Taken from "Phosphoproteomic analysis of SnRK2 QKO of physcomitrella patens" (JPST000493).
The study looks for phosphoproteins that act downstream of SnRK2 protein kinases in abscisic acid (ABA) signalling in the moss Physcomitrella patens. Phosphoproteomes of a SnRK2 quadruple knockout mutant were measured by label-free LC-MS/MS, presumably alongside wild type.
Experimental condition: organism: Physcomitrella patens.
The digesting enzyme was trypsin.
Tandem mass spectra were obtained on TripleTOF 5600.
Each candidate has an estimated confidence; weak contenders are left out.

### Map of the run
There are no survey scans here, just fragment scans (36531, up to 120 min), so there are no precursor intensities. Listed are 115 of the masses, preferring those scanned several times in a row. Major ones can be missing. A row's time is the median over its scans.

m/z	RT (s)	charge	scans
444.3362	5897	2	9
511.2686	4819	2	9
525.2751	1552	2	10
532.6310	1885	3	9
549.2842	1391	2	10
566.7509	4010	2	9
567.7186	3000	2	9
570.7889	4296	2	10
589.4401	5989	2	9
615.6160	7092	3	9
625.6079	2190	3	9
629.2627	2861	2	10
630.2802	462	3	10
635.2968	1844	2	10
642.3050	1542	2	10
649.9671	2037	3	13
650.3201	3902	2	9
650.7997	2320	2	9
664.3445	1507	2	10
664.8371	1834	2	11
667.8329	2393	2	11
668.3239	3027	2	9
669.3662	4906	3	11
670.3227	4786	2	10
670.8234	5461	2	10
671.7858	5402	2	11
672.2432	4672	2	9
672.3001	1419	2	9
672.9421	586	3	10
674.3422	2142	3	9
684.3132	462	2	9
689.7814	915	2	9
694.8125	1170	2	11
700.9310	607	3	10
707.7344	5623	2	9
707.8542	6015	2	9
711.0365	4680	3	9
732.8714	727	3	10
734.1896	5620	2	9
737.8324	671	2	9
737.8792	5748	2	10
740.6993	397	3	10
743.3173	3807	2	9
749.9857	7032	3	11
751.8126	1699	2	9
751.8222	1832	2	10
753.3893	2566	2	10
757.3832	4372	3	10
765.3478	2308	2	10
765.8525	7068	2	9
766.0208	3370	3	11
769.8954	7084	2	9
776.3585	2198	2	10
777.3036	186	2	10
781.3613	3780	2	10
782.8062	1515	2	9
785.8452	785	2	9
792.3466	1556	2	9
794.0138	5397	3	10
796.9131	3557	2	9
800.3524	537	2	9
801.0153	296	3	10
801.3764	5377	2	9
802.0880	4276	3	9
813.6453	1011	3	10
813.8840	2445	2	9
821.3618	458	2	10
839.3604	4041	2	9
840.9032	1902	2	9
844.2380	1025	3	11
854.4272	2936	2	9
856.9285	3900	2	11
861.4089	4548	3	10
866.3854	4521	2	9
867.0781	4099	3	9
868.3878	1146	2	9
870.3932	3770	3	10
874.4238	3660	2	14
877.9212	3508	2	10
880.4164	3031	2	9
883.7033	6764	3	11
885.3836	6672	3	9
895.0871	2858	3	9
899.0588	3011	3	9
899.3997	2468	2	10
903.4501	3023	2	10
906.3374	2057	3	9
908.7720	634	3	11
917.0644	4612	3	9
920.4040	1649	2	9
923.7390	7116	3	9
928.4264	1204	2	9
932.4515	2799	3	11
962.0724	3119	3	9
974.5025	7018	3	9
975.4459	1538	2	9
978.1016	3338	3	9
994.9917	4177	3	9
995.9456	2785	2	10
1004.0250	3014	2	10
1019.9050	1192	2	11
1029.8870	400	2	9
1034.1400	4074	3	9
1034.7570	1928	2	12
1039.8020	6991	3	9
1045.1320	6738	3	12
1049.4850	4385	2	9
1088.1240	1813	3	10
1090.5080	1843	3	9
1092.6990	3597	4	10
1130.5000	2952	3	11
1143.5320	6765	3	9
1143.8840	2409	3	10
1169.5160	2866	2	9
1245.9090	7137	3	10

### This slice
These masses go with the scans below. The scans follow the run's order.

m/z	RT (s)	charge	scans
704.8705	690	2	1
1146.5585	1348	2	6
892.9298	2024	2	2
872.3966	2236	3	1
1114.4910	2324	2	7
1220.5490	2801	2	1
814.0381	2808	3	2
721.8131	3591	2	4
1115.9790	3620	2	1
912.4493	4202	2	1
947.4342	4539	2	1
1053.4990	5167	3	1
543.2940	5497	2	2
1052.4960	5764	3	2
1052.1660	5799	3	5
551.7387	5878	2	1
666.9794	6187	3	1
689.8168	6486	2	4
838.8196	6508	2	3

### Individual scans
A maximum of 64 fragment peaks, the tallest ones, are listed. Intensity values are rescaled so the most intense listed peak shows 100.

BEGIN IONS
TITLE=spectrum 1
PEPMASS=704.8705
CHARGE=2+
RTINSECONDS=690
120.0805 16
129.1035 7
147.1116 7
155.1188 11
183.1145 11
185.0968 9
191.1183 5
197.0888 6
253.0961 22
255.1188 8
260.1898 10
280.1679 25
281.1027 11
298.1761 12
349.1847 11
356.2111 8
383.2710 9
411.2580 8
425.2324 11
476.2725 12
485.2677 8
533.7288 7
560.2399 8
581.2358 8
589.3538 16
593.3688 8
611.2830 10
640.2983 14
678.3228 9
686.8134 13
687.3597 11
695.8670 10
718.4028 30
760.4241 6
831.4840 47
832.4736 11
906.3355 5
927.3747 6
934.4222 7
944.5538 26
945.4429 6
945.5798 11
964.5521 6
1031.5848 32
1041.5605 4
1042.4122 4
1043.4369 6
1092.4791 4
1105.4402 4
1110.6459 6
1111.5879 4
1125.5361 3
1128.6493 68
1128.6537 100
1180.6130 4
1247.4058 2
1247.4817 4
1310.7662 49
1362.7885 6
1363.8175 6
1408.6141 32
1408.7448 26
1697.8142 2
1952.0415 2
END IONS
Peak identities:
y1-H2O 129.1035
y1 147.1116
b2-H3PO4 183.1145
a2 253.0961
b3-H3PO4 280.1679
int IPS 298.1761
int IPSI 411.2580
y4 476.2725
b5-H2O 560.2399
y5 589.3538
b6-H3PO4 593.3688
p-H2O++ 695.8670
y6 718.4028
y7 831.4840
y8 944.5538
b9-H3PO4 964.5521
y9 1031.5848
y10-H2O 1110.6459
y10 1128.6493
Possible identities:
- S[+79.9663]IPSILELESLK: 99%

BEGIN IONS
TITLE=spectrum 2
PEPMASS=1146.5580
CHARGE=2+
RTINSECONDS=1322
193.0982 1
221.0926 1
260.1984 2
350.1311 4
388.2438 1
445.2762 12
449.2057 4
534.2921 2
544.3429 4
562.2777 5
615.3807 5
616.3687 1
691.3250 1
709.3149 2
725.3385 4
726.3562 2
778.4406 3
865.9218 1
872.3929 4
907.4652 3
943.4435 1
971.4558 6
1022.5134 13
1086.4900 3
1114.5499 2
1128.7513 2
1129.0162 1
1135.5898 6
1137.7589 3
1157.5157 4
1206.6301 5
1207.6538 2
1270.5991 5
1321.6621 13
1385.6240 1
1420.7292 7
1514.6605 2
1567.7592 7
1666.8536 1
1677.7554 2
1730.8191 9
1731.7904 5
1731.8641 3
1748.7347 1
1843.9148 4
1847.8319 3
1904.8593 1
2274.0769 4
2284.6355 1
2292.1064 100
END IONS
Peak identities:
a2 193.0982
b2 221.0926
y2 260.1984
b3 350.1311
y4 445.2762
b4 449.2057
a5 534.2921
y5 544.3429
b5 562.2777
y6 615.3807
b6 725.3385
y7 778.4406
y15++ 865.9218
b7 872.3929
b8 971.4558
y9 1022.5134
b9 1086.4900
p-CH4SO++ 1114.5499
y10 1135.5898
b10 1157.5157
y11 1206.6301
b11 1270.5991
y12 1321.6621
b12 1385.6240
y13 1420.7292
b13 1514.6605
y14 1567.7592
b14 1677.7554
y15 1730.8191
y16 1843.9148
b16 1847.8319
b17 1904.8593
p 2292.1064
Possible identities:
- GYEVLYM[+15.9949]VDAIDEYAVGQLK: 99%

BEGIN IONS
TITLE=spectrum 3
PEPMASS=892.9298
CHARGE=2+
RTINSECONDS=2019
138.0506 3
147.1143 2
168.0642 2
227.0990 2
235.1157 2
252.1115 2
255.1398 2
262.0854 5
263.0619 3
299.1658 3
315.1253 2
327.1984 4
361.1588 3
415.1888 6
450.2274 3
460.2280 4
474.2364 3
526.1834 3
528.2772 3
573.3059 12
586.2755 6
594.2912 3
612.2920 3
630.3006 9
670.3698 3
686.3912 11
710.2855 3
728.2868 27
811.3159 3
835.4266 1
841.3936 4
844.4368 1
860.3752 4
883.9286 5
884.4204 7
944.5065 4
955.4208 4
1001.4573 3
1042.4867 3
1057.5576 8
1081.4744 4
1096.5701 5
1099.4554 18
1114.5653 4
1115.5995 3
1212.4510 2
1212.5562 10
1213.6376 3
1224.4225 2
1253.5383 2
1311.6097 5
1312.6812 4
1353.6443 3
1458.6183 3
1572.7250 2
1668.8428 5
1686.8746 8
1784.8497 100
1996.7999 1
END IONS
Peak identities:
y1 147.1143
b3 327.1984
b4 474.2364
y4-H2O 526.1834
b5 573.3059
y6-H3PO4 630.3006
b6 686.3912
y6-H2O 710.2855
y6 728.2868
p-H2O++ 883.9286
p-NH3++ 884.4204
y8 955.4208
b10 1057.5576
y10-H2O 1081.4744
y10 1099.4554
y11-H3PO4 1114.5653
y11 1212.5562
y12-H3PO4 1213.6376
y12 1311.6097
y14 1572.7250
p 1784.8497
Possible identities:
- LVNM[+15.9949]VLGSNLPSETS[+79.9663]K: 60%
- LVNM[+15.9949]VLGSNLPSET[+79.9663]SK: 20%
- LVNM[+15.9949]VLGSNLPS[+79.9663]ETSK: 15%

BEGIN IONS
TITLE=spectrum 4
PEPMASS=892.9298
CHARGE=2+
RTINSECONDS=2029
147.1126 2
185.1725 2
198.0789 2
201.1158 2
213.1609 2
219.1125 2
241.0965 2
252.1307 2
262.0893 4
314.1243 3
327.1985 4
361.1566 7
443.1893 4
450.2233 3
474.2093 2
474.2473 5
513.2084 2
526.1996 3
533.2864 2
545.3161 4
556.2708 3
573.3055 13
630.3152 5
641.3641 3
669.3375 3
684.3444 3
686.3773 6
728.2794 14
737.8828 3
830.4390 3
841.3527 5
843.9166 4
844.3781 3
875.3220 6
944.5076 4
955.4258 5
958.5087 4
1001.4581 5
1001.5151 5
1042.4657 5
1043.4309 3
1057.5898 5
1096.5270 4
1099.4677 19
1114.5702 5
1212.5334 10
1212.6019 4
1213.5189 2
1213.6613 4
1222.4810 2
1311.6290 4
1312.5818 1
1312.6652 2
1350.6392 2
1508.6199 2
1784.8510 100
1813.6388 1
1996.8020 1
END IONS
Peak identities:
y1 147.1126
b2 213.1609
b3 327.1985
int VNM[+15.9949] 361.1566
b4 474.2473
y9-NH3++ 513.2084
y4-H2O 526.1996
b5-NH3 556.2708
b5 573.3055
y6-H3PO4 630.3152
b6 686.3773
y6 728.2794
b8 830.4390
y8 955.4258
y9 1042.4657
b10 1057.5898
y10 1099.4677
y11-H3PO4 1114.5702
y11 1212.5334
y12-H3PO4 1213.6613
y12 1311.6290
p 1784.8510
Possible identities:
- LVNM[+15.9949]VLGSNLPSETS[+79.9663]K: 60%
- LVNM[+15.9949]VLGSNLPSET[+79.9663]SK: 20%
- LVNM[+15.9949]VLGSNLPS[+79.9663]ETSK: 15%

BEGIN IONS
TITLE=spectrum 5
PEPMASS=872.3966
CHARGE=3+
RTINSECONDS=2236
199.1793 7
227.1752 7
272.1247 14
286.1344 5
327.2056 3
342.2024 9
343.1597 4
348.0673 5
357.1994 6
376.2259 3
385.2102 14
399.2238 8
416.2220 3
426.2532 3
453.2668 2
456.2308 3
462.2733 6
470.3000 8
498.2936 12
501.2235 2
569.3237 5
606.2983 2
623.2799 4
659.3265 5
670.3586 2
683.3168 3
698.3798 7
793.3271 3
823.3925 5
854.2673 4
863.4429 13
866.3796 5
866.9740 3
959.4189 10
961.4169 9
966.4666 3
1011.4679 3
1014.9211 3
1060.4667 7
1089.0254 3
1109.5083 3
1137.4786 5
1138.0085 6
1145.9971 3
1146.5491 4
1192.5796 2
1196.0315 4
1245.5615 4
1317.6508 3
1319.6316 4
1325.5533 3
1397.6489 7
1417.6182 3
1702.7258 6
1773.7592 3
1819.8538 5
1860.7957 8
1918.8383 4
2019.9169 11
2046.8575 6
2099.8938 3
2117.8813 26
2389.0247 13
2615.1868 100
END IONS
Peak identities:
a2 199.1793
b2 227.1752
int DGV 272.1247
y3-H2O 327.2056
b3 342.2024
int DGVA 343.1597
int LDGV 385.2102
b4 399.2238
a5 470.3000
b5 498.2936
b6 569.3237
y11++ 623.2799
b7 698.3798
y7 793.3271
y9-H3PO4 863.4429
y19++ 959.4189
y9 961.4169
y20-H2O++ 1014.9211
y23++ 1137.4786
y11 1245.5615
y13-H3PO4 1319.6316
y16 1702.7258
y17 1773.7592
y19-H3PO4 1819.8538
y18 1860.7957
y21-H3PO4 2019.9169
y20 2046.8575
y21-H2O 2099.8938
y21 2117.8813
y24 2389.0247
p 2615.1868
Possible identities:
- ILDGVAEGSAGLDGDFHPAHSGS[+79.9663]PTK: 65%
- ILDGVAEGSAGLDGDFHPAHSGSPT[+79.9663]K: 20%
- ILDGVAEGSAGLDGDFHPAHS[+79.9663]GSPTK: 15%

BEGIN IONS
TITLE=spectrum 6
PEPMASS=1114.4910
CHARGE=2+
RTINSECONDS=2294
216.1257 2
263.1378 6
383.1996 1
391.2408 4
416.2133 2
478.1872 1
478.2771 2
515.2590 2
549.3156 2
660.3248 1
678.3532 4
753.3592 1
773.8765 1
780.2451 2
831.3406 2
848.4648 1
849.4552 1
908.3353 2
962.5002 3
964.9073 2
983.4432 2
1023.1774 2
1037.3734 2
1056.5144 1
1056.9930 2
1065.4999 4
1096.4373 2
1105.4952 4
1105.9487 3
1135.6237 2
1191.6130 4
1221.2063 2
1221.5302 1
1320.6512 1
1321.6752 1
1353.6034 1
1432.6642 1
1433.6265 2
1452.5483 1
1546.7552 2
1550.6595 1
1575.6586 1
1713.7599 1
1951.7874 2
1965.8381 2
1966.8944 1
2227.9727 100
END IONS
Peak identities:
y2 263.1378
b4-H2O 383.1996
y3 391.2408
y4 478.2771
b5 515.2590
y5 549.3156
y6-H2O 660.3248
y6 678.3532
y15++ 773.8765
y8 848.4648
b8 908.3353
y9 962.5002
y18++ 964.9073
b19++ 983.4432
b9 1037.3734
p-H3PO4++ 1065.4999
p-H2O++ 1105.4952
y12 1191.6130
y13 1320.6512
b14-H3PO4 1353.6034
y14-NH3 1432.6642
y15 1546.7552
b15 1550.6595
y16 1713.7599
b19 1965.8381
Possible identities:
- EAVTNS[+79.9663]PEEGTANAVEASKPF: 98%

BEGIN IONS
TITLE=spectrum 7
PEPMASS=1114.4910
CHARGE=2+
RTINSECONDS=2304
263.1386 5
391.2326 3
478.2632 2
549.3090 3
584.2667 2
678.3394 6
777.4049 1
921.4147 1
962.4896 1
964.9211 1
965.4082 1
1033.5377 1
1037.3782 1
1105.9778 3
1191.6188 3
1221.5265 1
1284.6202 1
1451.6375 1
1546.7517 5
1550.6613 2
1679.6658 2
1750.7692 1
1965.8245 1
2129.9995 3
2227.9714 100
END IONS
Same precursor as scan 6 and at about the same time. The peaks in common include scan 6's y2, y3, y5, y6, y9, y12, y15 and y18++.
Peak identities:
y2 263.1386
y3 391.2326
y4 478.2632
y5 549.3090
b6-H3PO4 584.2667
y6 678.3394
y7 777.4049
y9 962.4896
y18++ 964.9211
y10 1033.5377
b9 1037.3782
p-NH3++ 1105.9778
y12 1191.6188
y15 1546.7517
b15 1550.6613
b16 1679.6658
b19 1965.8245
p 2227.9714
Possible identities:
- EAVTNS[+79.9663]PEEGTANAVEASKPF: 85%
- EAVT[+79.9663]NSPEEGTANAVEASKPF: 10%

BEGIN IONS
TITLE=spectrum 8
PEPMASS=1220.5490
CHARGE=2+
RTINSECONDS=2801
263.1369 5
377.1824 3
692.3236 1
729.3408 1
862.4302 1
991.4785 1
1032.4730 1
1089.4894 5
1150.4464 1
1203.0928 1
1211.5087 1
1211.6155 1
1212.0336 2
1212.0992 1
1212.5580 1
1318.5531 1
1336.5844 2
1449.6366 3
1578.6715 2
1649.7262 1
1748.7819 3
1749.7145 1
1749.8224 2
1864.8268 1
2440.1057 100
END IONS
Peak identities:
y2 263.1369
y3 377.1824
y6 692.3236
y8 862.4302
y9 991.4785
b19++ 1032.4730
b20++ 1089.4894
b10 1150.4464
p-NH3++ 1212.0336
b12-H2O 1318.5531
b13 1449.6366
b14 1578.6715
b15 1649.7262
b16 1748.7819
p 2440.1057
Possible identities:
- GHSYSEM[+15.9949]VNESVIEAVDSLNPF: 85%
- something else: 15%

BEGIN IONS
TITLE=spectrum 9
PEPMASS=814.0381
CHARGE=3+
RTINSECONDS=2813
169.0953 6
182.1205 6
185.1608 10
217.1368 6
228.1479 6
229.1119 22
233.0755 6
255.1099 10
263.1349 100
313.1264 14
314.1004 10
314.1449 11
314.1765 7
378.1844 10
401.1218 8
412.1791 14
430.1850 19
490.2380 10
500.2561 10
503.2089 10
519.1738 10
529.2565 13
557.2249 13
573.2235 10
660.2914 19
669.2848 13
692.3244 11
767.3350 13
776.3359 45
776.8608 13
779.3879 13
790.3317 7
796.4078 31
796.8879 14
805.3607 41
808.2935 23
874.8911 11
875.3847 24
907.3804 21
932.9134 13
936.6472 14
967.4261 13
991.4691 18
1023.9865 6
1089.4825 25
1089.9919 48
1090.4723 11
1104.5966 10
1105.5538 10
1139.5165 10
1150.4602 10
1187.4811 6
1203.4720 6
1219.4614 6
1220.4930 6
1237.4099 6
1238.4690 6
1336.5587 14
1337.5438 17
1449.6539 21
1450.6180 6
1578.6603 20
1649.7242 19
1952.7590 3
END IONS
Same neutral mass as scan 8, in a different charge state and at about the same time. The peaks in common include scan 8's b10, b13, b14, b15, b20++, y2, y6 and y9.
Peak identities:
y2 263.1349
y6 692.3244
b7 808.2935
b16++ 874.8911
b18-NH3++ 967.4261
y9 991.4691
b20++ 1089.4825
b20++ isotope 1089.9919
b10 1150.4602
b11-H2O 1219.4614
b12 1336.5587
b13 1449.6539
b14 1578.6603
b15 1649.7242
Possible identities:
- GHSYSEM[+15.9949]VNESVIEAVDSLNPF: 85%
- something else: 15%

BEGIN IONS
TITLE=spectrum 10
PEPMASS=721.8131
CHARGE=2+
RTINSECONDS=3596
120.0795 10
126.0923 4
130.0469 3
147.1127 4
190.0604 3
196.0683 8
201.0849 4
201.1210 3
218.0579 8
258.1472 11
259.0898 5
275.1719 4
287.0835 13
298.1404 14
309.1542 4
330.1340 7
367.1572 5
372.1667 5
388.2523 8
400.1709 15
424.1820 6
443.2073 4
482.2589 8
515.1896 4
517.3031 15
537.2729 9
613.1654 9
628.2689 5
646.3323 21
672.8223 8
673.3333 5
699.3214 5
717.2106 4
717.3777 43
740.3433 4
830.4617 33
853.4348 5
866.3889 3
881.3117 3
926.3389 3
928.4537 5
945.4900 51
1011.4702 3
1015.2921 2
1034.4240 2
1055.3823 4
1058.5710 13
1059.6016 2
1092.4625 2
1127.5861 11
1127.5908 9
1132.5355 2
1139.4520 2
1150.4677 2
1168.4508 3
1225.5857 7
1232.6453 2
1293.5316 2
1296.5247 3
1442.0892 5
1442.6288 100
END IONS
Peak identities:
y1 147.1127
int AE 201.0849
b2 218.0579
y2-NH3 258.1472
y2 275.1719
b3-H3PO4 287.0835
y3 388.2523
b4-H3PO4 400.1709
b5-H3PO4 515.1896
y4 517.3031
b5 613.1654
b6-H3PO4 628.2689
y5 646.3323
p-H3PO4++ 672.8223
b7-H3PO4 699.3214
y6 717.3777
y7 830.4617
b8 926.3389
y8-NH3 928.4537
y8 945.4900
b9 1055.3823
y9 1058.5710
y10-H3PO4 1127.5908
b10-H2O 1150.4677
b10 1168.4508
y10 1225.5857
b11 1296.5247
p 1442.6288
Possible identities:
- GC[+57.0215]S[+79.9663]LDLAEELQK: 99%

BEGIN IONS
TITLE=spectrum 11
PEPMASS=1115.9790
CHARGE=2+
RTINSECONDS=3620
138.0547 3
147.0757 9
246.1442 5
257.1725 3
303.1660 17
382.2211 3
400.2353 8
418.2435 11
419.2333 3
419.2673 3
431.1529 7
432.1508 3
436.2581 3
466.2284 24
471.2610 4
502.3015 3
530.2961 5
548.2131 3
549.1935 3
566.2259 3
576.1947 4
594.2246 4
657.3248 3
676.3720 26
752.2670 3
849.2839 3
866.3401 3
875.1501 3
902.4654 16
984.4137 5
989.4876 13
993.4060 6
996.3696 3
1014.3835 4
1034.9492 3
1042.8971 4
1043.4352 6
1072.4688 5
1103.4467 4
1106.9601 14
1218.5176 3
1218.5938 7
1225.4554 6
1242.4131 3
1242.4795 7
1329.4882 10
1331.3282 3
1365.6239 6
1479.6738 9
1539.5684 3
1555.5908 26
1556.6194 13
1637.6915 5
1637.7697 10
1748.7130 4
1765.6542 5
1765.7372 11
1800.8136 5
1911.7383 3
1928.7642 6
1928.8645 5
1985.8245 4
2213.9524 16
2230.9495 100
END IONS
Peak identities:
y1 147.0757
y2 246.1442
y3 303.1660
b4 431.1529
y4 466.2284
int PIYGV 530.2961
b5-H2O 576.1947
b5 594.2246
int PEPIYG 657.3248
y6 676.3720
b8 866.3401
y8 902.4654
y9 989.4876
b9-NH3 996.3696
p-H2O++ 1106.9601
b11-NH3 1225.4554
b11 1242.4795
b12 1329.4882
y12 1365.6239
y13 1479.6738
b14 1555.5908
y15 1637.7697
b16-NH3 1748.7130
b16 1765.7372
y16 1800.8136
b17-NH3 1911.7383
b17 1928.7642
b18 1985.8245
p 2230.9495
Possible identities:
- NDNSYGTNFDNSPEPIYGVQ: 99%

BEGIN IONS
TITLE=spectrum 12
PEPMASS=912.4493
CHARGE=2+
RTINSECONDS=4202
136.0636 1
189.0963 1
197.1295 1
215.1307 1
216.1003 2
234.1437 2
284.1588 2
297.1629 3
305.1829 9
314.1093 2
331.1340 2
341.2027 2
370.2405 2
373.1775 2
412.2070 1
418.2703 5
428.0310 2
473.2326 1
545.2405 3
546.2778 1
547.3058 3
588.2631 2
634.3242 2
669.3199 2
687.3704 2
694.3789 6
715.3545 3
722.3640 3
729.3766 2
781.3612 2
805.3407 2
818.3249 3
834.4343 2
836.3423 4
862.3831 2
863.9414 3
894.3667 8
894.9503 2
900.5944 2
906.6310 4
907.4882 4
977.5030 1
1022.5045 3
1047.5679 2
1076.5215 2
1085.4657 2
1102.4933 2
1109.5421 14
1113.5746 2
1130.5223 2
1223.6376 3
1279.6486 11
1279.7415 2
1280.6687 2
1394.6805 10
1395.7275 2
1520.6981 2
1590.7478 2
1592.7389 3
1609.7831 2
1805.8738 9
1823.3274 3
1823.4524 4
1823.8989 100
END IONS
Peak identities:
b2-H2O 197.1295
y2 234.1437
b3-H2O 284.1588
y3 305.1829
y4 418.2703
y10-H2O++ 546.2778
y5 547.3058
y6 694.3789
b7 715.3545
y8 907.4882
y9 1022.5045
y10 1109.5421
b11 1130.5223
y12 1279.6486
y13 1394.6805
b15 1590.7478
y15-NH3 1592.7389
y15 1609.7831
p 1823.8989
Possible identities:
- ITSQDGLSDNVFEIASK: 90%

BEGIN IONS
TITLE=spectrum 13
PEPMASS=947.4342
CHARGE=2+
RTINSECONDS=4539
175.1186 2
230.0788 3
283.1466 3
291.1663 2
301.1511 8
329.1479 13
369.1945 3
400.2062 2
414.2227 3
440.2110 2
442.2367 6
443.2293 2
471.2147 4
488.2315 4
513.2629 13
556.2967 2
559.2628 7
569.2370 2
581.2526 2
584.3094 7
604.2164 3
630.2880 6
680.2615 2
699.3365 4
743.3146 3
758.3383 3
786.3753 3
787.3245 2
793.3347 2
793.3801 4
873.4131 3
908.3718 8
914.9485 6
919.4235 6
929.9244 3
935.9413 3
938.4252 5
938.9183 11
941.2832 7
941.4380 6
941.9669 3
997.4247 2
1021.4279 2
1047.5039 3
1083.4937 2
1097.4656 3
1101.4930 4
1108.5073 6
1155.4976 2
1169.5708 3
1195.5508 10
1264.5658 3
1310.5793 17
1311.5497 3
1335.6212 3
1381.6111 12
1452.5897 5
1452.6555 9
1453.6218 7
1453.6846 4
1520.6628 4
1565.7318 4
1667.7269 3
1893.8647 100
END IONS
Peak identities:
b3 230.0788
a4 301.1511
b4 329.1479
b5 442.2367
y4 488.2315
b6 513.2629
y5 559.2628
b7 584.3094
y6 630.2880
b8 699.3365
b9 786.3753
y7 793.3801
b10 873.4131
y8 908.3718
p-H2O++ 938.4252
p-NH3++ 938.9183
b12-H2O 1083.4937
b12 1101.4930
y10 1108.5073
y11 1195.5508
b13 1264.5658
y12 1310.5793
b14 1335.6212
y13 1381.6111
y14 1452.6555
b16 1520.6628
y15 1565.7318
b17 1667.7269
p 1893.8647
Possible identities:
- GGDVIAADSSLDYAANFAH: 99%

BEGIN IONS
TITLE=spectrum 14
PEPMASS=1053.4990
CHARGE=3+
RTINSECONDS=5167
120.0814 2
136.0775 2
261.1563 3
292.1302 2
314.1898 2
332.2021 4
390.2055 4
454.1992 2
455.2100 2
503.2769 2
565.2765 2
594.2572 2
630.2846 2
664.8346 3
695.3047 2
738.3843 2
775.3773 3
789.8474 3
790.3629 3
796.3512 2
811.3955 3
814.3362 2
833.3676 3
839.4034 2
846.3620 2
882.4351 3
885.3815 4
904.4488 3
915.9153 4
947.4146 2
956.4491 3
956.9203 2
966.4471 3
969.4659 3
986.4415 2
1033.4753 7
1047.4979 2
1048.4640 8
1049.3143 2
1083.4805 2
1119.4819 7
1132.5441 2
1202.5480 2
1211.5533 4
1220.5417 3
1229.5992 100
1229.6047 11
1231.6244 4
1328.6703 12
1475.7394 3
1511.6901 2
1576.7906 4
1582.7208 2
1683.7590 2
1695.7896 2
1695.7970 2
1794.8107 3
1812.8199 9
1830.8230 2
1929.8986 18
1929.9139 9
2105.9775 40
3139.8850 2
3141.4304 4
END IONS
Peak identities:
imm. F 120.0814
imm. Y 136.0775
y2 261.1563
int TW[+3.9949] 292.1302
y3 390.2055
y4 503.2769
y12++ 664.8346
y13++ 738.3843
b9 846.3620
y8 904.4488
b10 947.4146
y9 1033.4753
p-H2O+++ 1047.4979
b11 1048.4640
b12 1119.4819
y10 1132.5441
b13-H2O 1202.5480
b13 1220.5417
y11 1229.5992
y12 1328.6703
y13 1475.7394
b15 1511.6901
y14 1576.7906
b16 1582.7208
b17 1683.7590
b18-H2O 1812.8199
b18 1830.8230
b19 1929.8986
Possible identities:
- YAPGPSDGTTTATW[+3.9949]TATFVPVEENGTLENK: 85%
- something else: 15%

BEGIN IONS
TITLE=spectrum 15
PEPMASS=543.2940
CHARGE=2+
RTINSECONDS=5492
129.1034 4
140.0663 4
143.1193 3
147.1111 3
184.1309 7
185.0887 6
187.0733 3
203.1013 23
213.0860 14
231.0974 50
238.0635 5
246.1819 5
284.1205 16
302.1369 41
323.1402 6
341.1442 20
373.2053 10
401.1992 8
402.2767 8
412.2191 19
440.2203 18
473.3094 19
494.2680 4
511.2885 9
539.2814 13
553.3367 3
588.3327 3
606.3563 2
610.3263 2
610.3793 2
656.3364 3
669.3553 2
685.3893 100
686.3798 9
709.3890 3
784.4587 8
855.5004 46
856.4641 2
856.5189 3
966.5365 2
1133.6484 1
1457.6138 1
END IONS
Peak identities:
y1-H2O 129.1034
y1 147.1111
int DA 187.0733
a2 203.1013
b2-H2O 213.0860
b2 231.0974
y2 246.1819
b3-H2O 284.1205
b3 302.1369
int PDAG 341.1442
b4 401.1992
y4 402.2767
y5 473.3094
int PDAGVV 539.2814
y6 588.3327
y7 685.3893
y8 784.4587
y9 855.5004
y10-H2O 966.5365
Possible identities:
- TEAVPDAGVVK: 99%

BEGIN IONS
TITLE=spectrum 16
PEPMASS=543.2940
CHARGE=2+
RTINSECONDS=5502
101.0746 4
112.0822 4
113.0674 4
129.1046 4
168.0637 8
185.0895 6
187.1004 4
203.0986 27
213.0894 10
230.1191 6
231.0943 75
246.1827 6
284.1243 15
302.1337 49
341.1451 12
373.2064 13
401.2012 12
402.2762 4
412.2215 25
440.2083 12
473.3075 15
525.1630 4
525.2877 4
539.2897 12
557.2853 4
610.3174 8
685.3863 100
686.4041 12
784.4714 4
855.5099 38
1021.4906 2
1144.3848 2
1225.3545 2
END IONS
The same precursor as scan 15 and at about the same time. Recurring here: scan 15's b3, b4, y2, y4, y5, y7, y8 and y9.
Peak identities:
a2 203.0986
b2-H2O 213.0894
b2 231.0943
y2 246.1827
b3-H2O 284.1243
b3 302.1337
int PDAG 341.1451
a4 373.2064
b4 401.2012
y4 402.2762
y5 473.3075
y7 685.3863
y8 784.4714
y9 855.5099
Possible identities:
- TEAVPDAGVVK: 99%

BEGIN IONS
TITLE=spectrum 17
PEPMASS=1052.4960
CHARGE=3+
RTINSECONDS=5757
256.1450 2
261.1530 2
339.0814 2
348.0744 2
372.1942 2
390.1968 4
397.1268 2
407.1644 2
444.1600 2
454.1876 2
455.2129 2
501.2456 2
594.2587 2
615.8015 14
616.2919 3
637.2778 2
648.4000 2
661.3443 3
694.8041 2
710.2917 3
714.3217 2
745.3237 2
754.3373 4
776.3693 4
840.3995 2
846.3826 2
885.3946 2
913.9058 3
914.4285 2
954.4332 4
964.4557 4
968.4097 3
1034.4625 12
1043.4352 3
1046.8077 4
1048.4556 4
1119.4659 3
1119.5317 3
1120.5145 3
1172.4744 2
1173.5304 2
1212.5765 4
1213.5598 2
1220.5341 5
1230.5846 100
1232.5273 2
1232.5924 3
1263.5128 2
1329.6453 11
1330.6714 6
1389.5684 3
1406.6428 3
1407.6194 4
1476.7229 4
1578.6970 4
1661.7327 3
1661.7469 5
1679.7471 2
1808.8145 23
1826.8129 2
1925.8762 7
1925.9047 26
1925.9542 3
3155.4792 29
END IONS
Compared with scan 14, this peptide measures about 3.01 Da lighter. Shared peaks include that scan's b11, b13, y2 and y3.
Peak identities:
y2 261.1530
y3-H2O 372.1942
y3 390.1968
int PVEE 455.2129
y11++ 615.8015
y6 661.3443
b8 745.3237
y7 776.3693
y9 1034.4625
p-NH3+++ 1046.8077
b11 1048.4556
y11-H2O 1212.5765
y11-NH3 1213.5598
b13 1220.5341
y11 1230.5846
y12 1329.6453
b14 1406.6428
y13 1476.7229
b16 1578.6970
b17-H2O 1661.7469
b17 1679.7471
b18-H2O 1808.8145
b18 1826.8129
b19 1925.9047
Possible identities:
- YAPGPSDGTTTATWTATFVPVEEN[+0.9840]GTLENK: 90%

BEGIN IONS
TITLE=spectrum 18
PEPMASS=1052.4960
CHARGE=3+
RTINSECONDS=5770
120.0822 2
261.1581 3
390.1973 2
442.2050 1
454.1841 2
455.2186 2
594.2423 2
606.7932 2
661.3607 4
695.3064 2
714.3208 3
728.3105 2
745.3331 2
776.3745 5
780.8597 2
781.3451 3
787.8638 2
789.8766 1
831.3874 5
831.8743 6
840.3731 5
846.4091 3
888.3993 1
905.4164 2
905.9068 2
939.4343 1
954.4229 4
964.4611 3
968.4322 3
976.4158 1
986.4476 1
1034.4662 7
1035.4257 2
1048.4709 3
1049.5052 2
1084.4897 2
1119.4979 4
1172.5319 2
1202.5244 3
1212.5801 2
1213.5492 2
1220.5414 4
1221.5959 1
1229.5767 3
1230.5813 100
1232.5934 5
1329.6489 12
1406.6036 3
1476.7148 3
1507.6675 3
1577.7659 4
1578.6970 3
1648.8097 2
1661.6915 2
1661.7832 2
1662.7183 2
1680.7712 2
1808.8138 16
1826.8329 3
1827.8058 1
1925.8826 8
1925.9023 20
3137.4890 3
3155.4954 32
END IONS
The same precursor as scan 17 and at about the same time. Shared peaks include that scan's b19, y2, y3, y7, y9, y11, y12 and y13.
Peak identities:
imm. F 120.0822
y2 261.1581
y3 390.1973
y11-H2O++ 606.7932
y6 661.3607
y7 776.3745
y14-NH3++ 780.8597
y8-NH3 888.3993
y8 905.4164
y9 1034.4662
b11 1048.4709
b12 1119.4979
b13-H2O 1202.5244
y11-H2O 1212.5801
y11-NH3 1213.5492
b13 1220.5414
y11 1230.5813
y12 1329.6489
b14 1406.6036
y13 1476.7148
b15 1507.6675
y14 1577.7659
b16 1578.6970
y15 1648.8097
b18-H2O 1808.8138
b18 1826.8329
b19 1925.8826
Possible identities:
- YAPGPSDGTTTATWTATFVPVEEN[+0.9840]GTLENK: 98%

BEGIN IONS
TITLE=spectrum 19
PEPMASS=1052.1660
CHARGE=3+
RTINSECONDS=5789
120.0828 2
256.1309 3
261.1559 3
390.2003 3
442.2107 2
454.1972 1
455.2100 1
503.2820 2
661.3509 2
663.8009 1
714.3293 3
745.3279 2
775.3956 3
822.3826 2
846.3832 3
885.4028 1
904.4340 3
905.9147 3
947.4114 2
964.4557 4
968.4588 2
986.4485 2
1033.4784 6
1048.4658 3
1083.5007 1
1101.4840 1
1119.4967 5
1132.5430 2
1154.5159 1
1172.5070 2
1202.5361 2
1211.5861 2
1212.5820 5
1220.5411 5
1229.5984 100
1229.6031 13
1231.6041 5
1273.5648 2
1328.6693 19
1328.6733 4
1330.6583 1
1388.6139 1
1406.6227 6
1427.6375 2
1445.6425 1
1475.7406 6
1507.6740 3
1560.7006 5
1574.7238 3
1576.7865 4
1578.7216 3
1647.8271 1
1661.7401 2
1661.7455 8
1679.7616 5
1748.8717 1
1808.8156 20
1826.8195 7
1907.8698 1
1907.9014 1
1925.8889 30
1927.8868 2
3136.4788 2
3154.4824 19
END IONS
Relative to scan 17, this peptide measures about 0.99 Da lighter. Recurring here: scan 17's b14, b16, b17, b18, b19, y2, y3 and y6. Moved by the same mass: scan 17's y7 to 775.3956, y9 to 1033.4784, y11 to 1229.6031, y12 to 1328.6693, y13 to 1475.7406.
Peak identities:
imm. F 120.0828
y2 261.1559
y3 390.2003
int PGPSD 454.1972
y4 503.2820
y6 661.3509
y7 775.3956
y8 904.4340
b10 947.4114
y9 1033.4784
b11 1048.4658
b12-H2O 1101.4840
b12 1119.4967
y10 1132.5430
b13-H2O 1202.5361
y11-H2O 1211.5861
y11-NH3 1212.5820
b13 1220.5411
y11 1229.6031
y12 1328.6693
b14-H2O 1388.6139
b14 1406.6227
y13 1475.7406
b15 1507.6740
b16-H2O 1560.7006
y14 1576.7865
b16 1578.7216
y15 1647.8271
b17-H2O 1661.7455
b17 1679.7616
y16 1748.8717
b18-H2O 1808.8156
b18 1826.8195
b19-H2O 1907.8698
b19 1925.8889
p 3154.4824
Possible identities:
- YAPGPSDGTTTATWTATFVPVEENGTLENK: 99%

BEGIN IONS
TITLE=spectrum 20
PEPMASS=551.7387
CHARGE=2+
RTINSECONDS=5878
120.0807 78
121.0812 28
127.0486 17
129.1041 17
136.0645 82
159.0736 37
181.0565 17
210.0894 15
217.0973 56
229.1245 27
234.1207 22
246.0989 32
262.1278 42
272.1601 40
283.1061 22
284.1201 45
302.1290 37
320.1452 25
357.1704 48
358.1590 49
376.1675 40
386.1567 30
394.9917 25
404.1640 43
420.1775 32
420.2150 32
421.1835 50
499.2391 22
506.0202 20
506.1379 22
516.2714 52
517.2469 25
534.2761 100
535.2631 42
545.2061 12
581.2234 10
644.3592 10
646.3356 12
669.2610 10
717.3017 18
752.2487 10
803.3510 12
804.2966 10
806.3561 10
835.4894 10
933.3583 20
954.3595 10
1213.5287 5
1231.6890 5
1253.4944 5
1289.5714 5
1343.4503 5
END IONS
Peak identities: -
Possible identities: no reliable match

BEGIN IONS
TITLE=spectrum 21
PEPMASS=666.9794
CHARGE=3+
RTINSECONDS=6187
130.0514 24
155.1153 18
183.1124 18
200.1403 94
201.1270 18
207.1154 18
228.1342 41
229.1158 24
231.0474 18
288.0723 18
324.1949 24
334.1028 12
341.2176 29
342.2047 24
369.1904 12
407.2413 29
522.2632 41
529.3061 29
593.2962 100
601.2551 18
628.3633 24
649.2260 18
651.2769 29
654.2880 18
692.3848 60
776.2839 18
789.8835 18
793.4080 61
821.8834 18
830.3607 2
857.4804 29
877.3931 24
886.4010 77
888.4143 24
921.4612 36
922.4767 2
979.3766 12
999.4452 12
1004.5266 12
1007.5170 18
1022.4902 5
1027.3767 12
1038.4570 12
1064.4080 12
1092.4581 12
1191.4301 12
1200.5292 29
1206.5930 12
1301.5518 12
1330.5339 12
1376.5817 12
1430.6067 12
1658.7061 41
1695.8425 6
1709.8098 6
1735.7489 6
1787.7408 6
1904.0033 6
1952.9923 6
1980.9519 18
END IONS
Peak identities:
a2 200.1403
b2 228.1342
b3-NH3 324.1949
b3 341.2176
int LLD 342.2047
y4 522.2632
y5 593.2962
y6-CH4SO 628.3633
y7 793.4080
y13-H2O++ 877.3931
y13++ 886.4010
y8 921.4612
y10 1430.6067
y12 1658.7061
Possible identities:
- NLLDLTC[+305.0682]QTVADM[+15.9949]IK: 85%
- something else: 15%

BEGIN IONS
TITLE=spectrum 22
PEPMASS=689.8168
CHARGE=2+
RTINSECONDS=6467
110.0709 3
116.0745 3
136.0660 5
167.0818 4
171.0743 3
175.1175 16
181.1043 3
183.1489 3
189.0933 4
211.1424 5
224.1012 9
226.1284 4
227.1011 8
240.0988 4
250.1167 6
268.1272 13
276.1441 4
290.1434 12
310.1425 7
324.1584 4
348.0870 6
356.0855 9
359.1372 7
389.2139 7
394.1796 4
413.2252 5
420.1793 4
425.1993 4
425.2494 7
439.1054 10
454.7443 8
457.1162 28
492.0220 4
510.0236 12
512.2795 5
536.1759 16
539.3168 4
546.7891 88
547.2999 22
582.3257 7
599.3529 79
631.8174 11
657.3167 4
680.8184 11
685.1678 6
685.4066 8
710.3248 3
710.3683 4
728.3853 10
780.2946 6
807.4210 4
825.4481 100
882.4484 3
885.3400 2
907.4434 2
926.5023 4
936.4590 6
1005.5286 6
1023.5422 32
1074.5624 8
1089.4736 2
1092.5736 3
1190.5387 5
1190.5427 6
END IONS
Peak identities:
b2-H2O 171.0743
y1 175.1175
int PL-CO 183.1489
int PL 211.1424
int PE 227.1011
y2 290.1434
b3 356.0855
y3 389.2139
y7++ 413.2252
int PTPE 425.1993
y8-H2O++ 454.7443
y9++ 512.2795
b5-H2O 536.1759
y10-H3PO4++ 546.7891
y5-NH3 582.3257
y5 599.3529
p-H2O++ 680.8184
y6 728.3853
b7 780.2946
y7-H2O 807.4210
y7 825.4481
y8 926.5023
y9-H2O 1005.5286
y9 1023.5422
b10 1089.4736
y10-H3PO4 1092.5736
y10 1190.5427
Possible identities:
- STS[+79.9663]PTPEPLVDR: 98%

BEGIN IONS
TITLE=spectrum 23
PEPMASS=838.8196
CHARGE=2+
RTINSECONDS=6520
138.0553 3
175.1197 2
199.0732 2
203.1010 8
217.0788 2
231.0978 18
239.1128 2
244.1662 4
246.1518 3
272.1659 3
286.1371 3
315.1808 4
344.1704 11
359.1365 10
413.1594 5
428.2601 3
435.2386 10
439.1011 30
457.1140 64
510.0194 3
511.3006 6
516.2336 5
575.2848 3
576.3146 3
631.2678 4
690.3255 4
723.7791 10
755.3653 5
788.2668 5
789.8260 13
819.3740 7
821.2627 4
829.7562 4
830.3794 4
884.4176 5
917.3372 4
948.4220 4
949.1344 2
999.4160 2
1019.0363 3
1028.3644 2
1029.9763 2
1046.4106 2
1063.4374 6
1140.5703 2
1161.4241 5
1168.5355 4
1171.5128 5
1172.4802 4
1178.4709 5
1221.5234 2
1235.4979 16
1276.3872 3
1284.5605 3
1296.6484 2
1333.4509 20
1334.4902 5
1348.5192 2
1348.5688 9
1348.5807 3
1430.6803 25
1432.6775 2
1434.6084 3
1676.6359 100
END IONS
Peak identities:
y1 175.1197
a2 203.1010
b2 231.0978
y2 246.1518
y3-H3PO4 315.1808
y3 413.1594
y4-H3PO4 428.2601
b5 516.2336
b6 631.2678
y6-H3PO4 690.3255
y12++ 723.7791
p-H3PO4++ 789.8260
y7-H3PO4 819.3740
y7 917.3372
y8-H3PO4 948.4220
y8-H2O 1028.3644
y9-H3PO4 1063.4374
y9 1161.4241
y10-H3PO4 1178.4709
y11-H3PO4 1235.4979
y11 1333.4509
y12-H3PO4 1348.5688
p 1676.6359
Possible identities:
- TEIGDDEEDM[+15.9949]LS[+79.9663]AR: 99%

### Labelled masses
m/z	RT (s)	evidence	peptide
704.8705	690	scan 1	S[+79.9663]IPSILELESLK
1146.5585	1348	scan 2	GYEVLYM[+15.9949]VDAIDEYAVGQLK
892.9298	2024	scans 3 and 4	LVNM[+15.9949]VLGSNLPSETS[+79.9663]K (site uncertain)
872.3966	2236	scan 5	ILDGVAEGSAGLDGDFHPAHSGS[+79.9663]PTK (site uncertain)
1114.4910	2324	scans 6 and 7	EAVTNS[+79.9663]PEEGTANAVEASKPF
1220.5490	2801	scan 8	GHSYSEM[+15.9949]VNESVIEAVDSLNPF
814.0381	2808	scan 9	GHSYSEM[+15.9949]VNESVIEAVDSLNPF
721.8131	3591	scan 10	GC[+57.0215]S[+79.9663]LDLAEELQK
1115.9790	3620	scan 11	NDNSYGTNFDNSPEPIYGVQ
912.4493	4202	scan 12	ITSQDGLSDNVFEIASK
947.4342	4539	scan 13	GGDVIAADSSLDYAANFAH
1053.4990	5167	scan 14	YAPGPSDGTTTATW[+3.9949]TATFVPVEENGTLENK
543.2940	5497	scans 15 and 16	TEAVPDAGVVK
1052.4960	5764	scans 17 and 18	YAPGPSDGTTTATWTATFVPVEEN[+0.9840]GTLENK
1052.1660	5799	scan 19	YAPGPSDGTTTATWTATFVPVEENGTLENK
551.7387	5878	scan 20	not assigned
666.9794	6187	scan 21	NLLDLTC[+305.0682]QTVADM[+15.9949]IK
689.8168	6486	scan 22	STS[+79.9663]PTPEPLVDR
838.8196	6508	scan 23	TEIGDDEEDM[+15.9949]LS[+79.9663]AR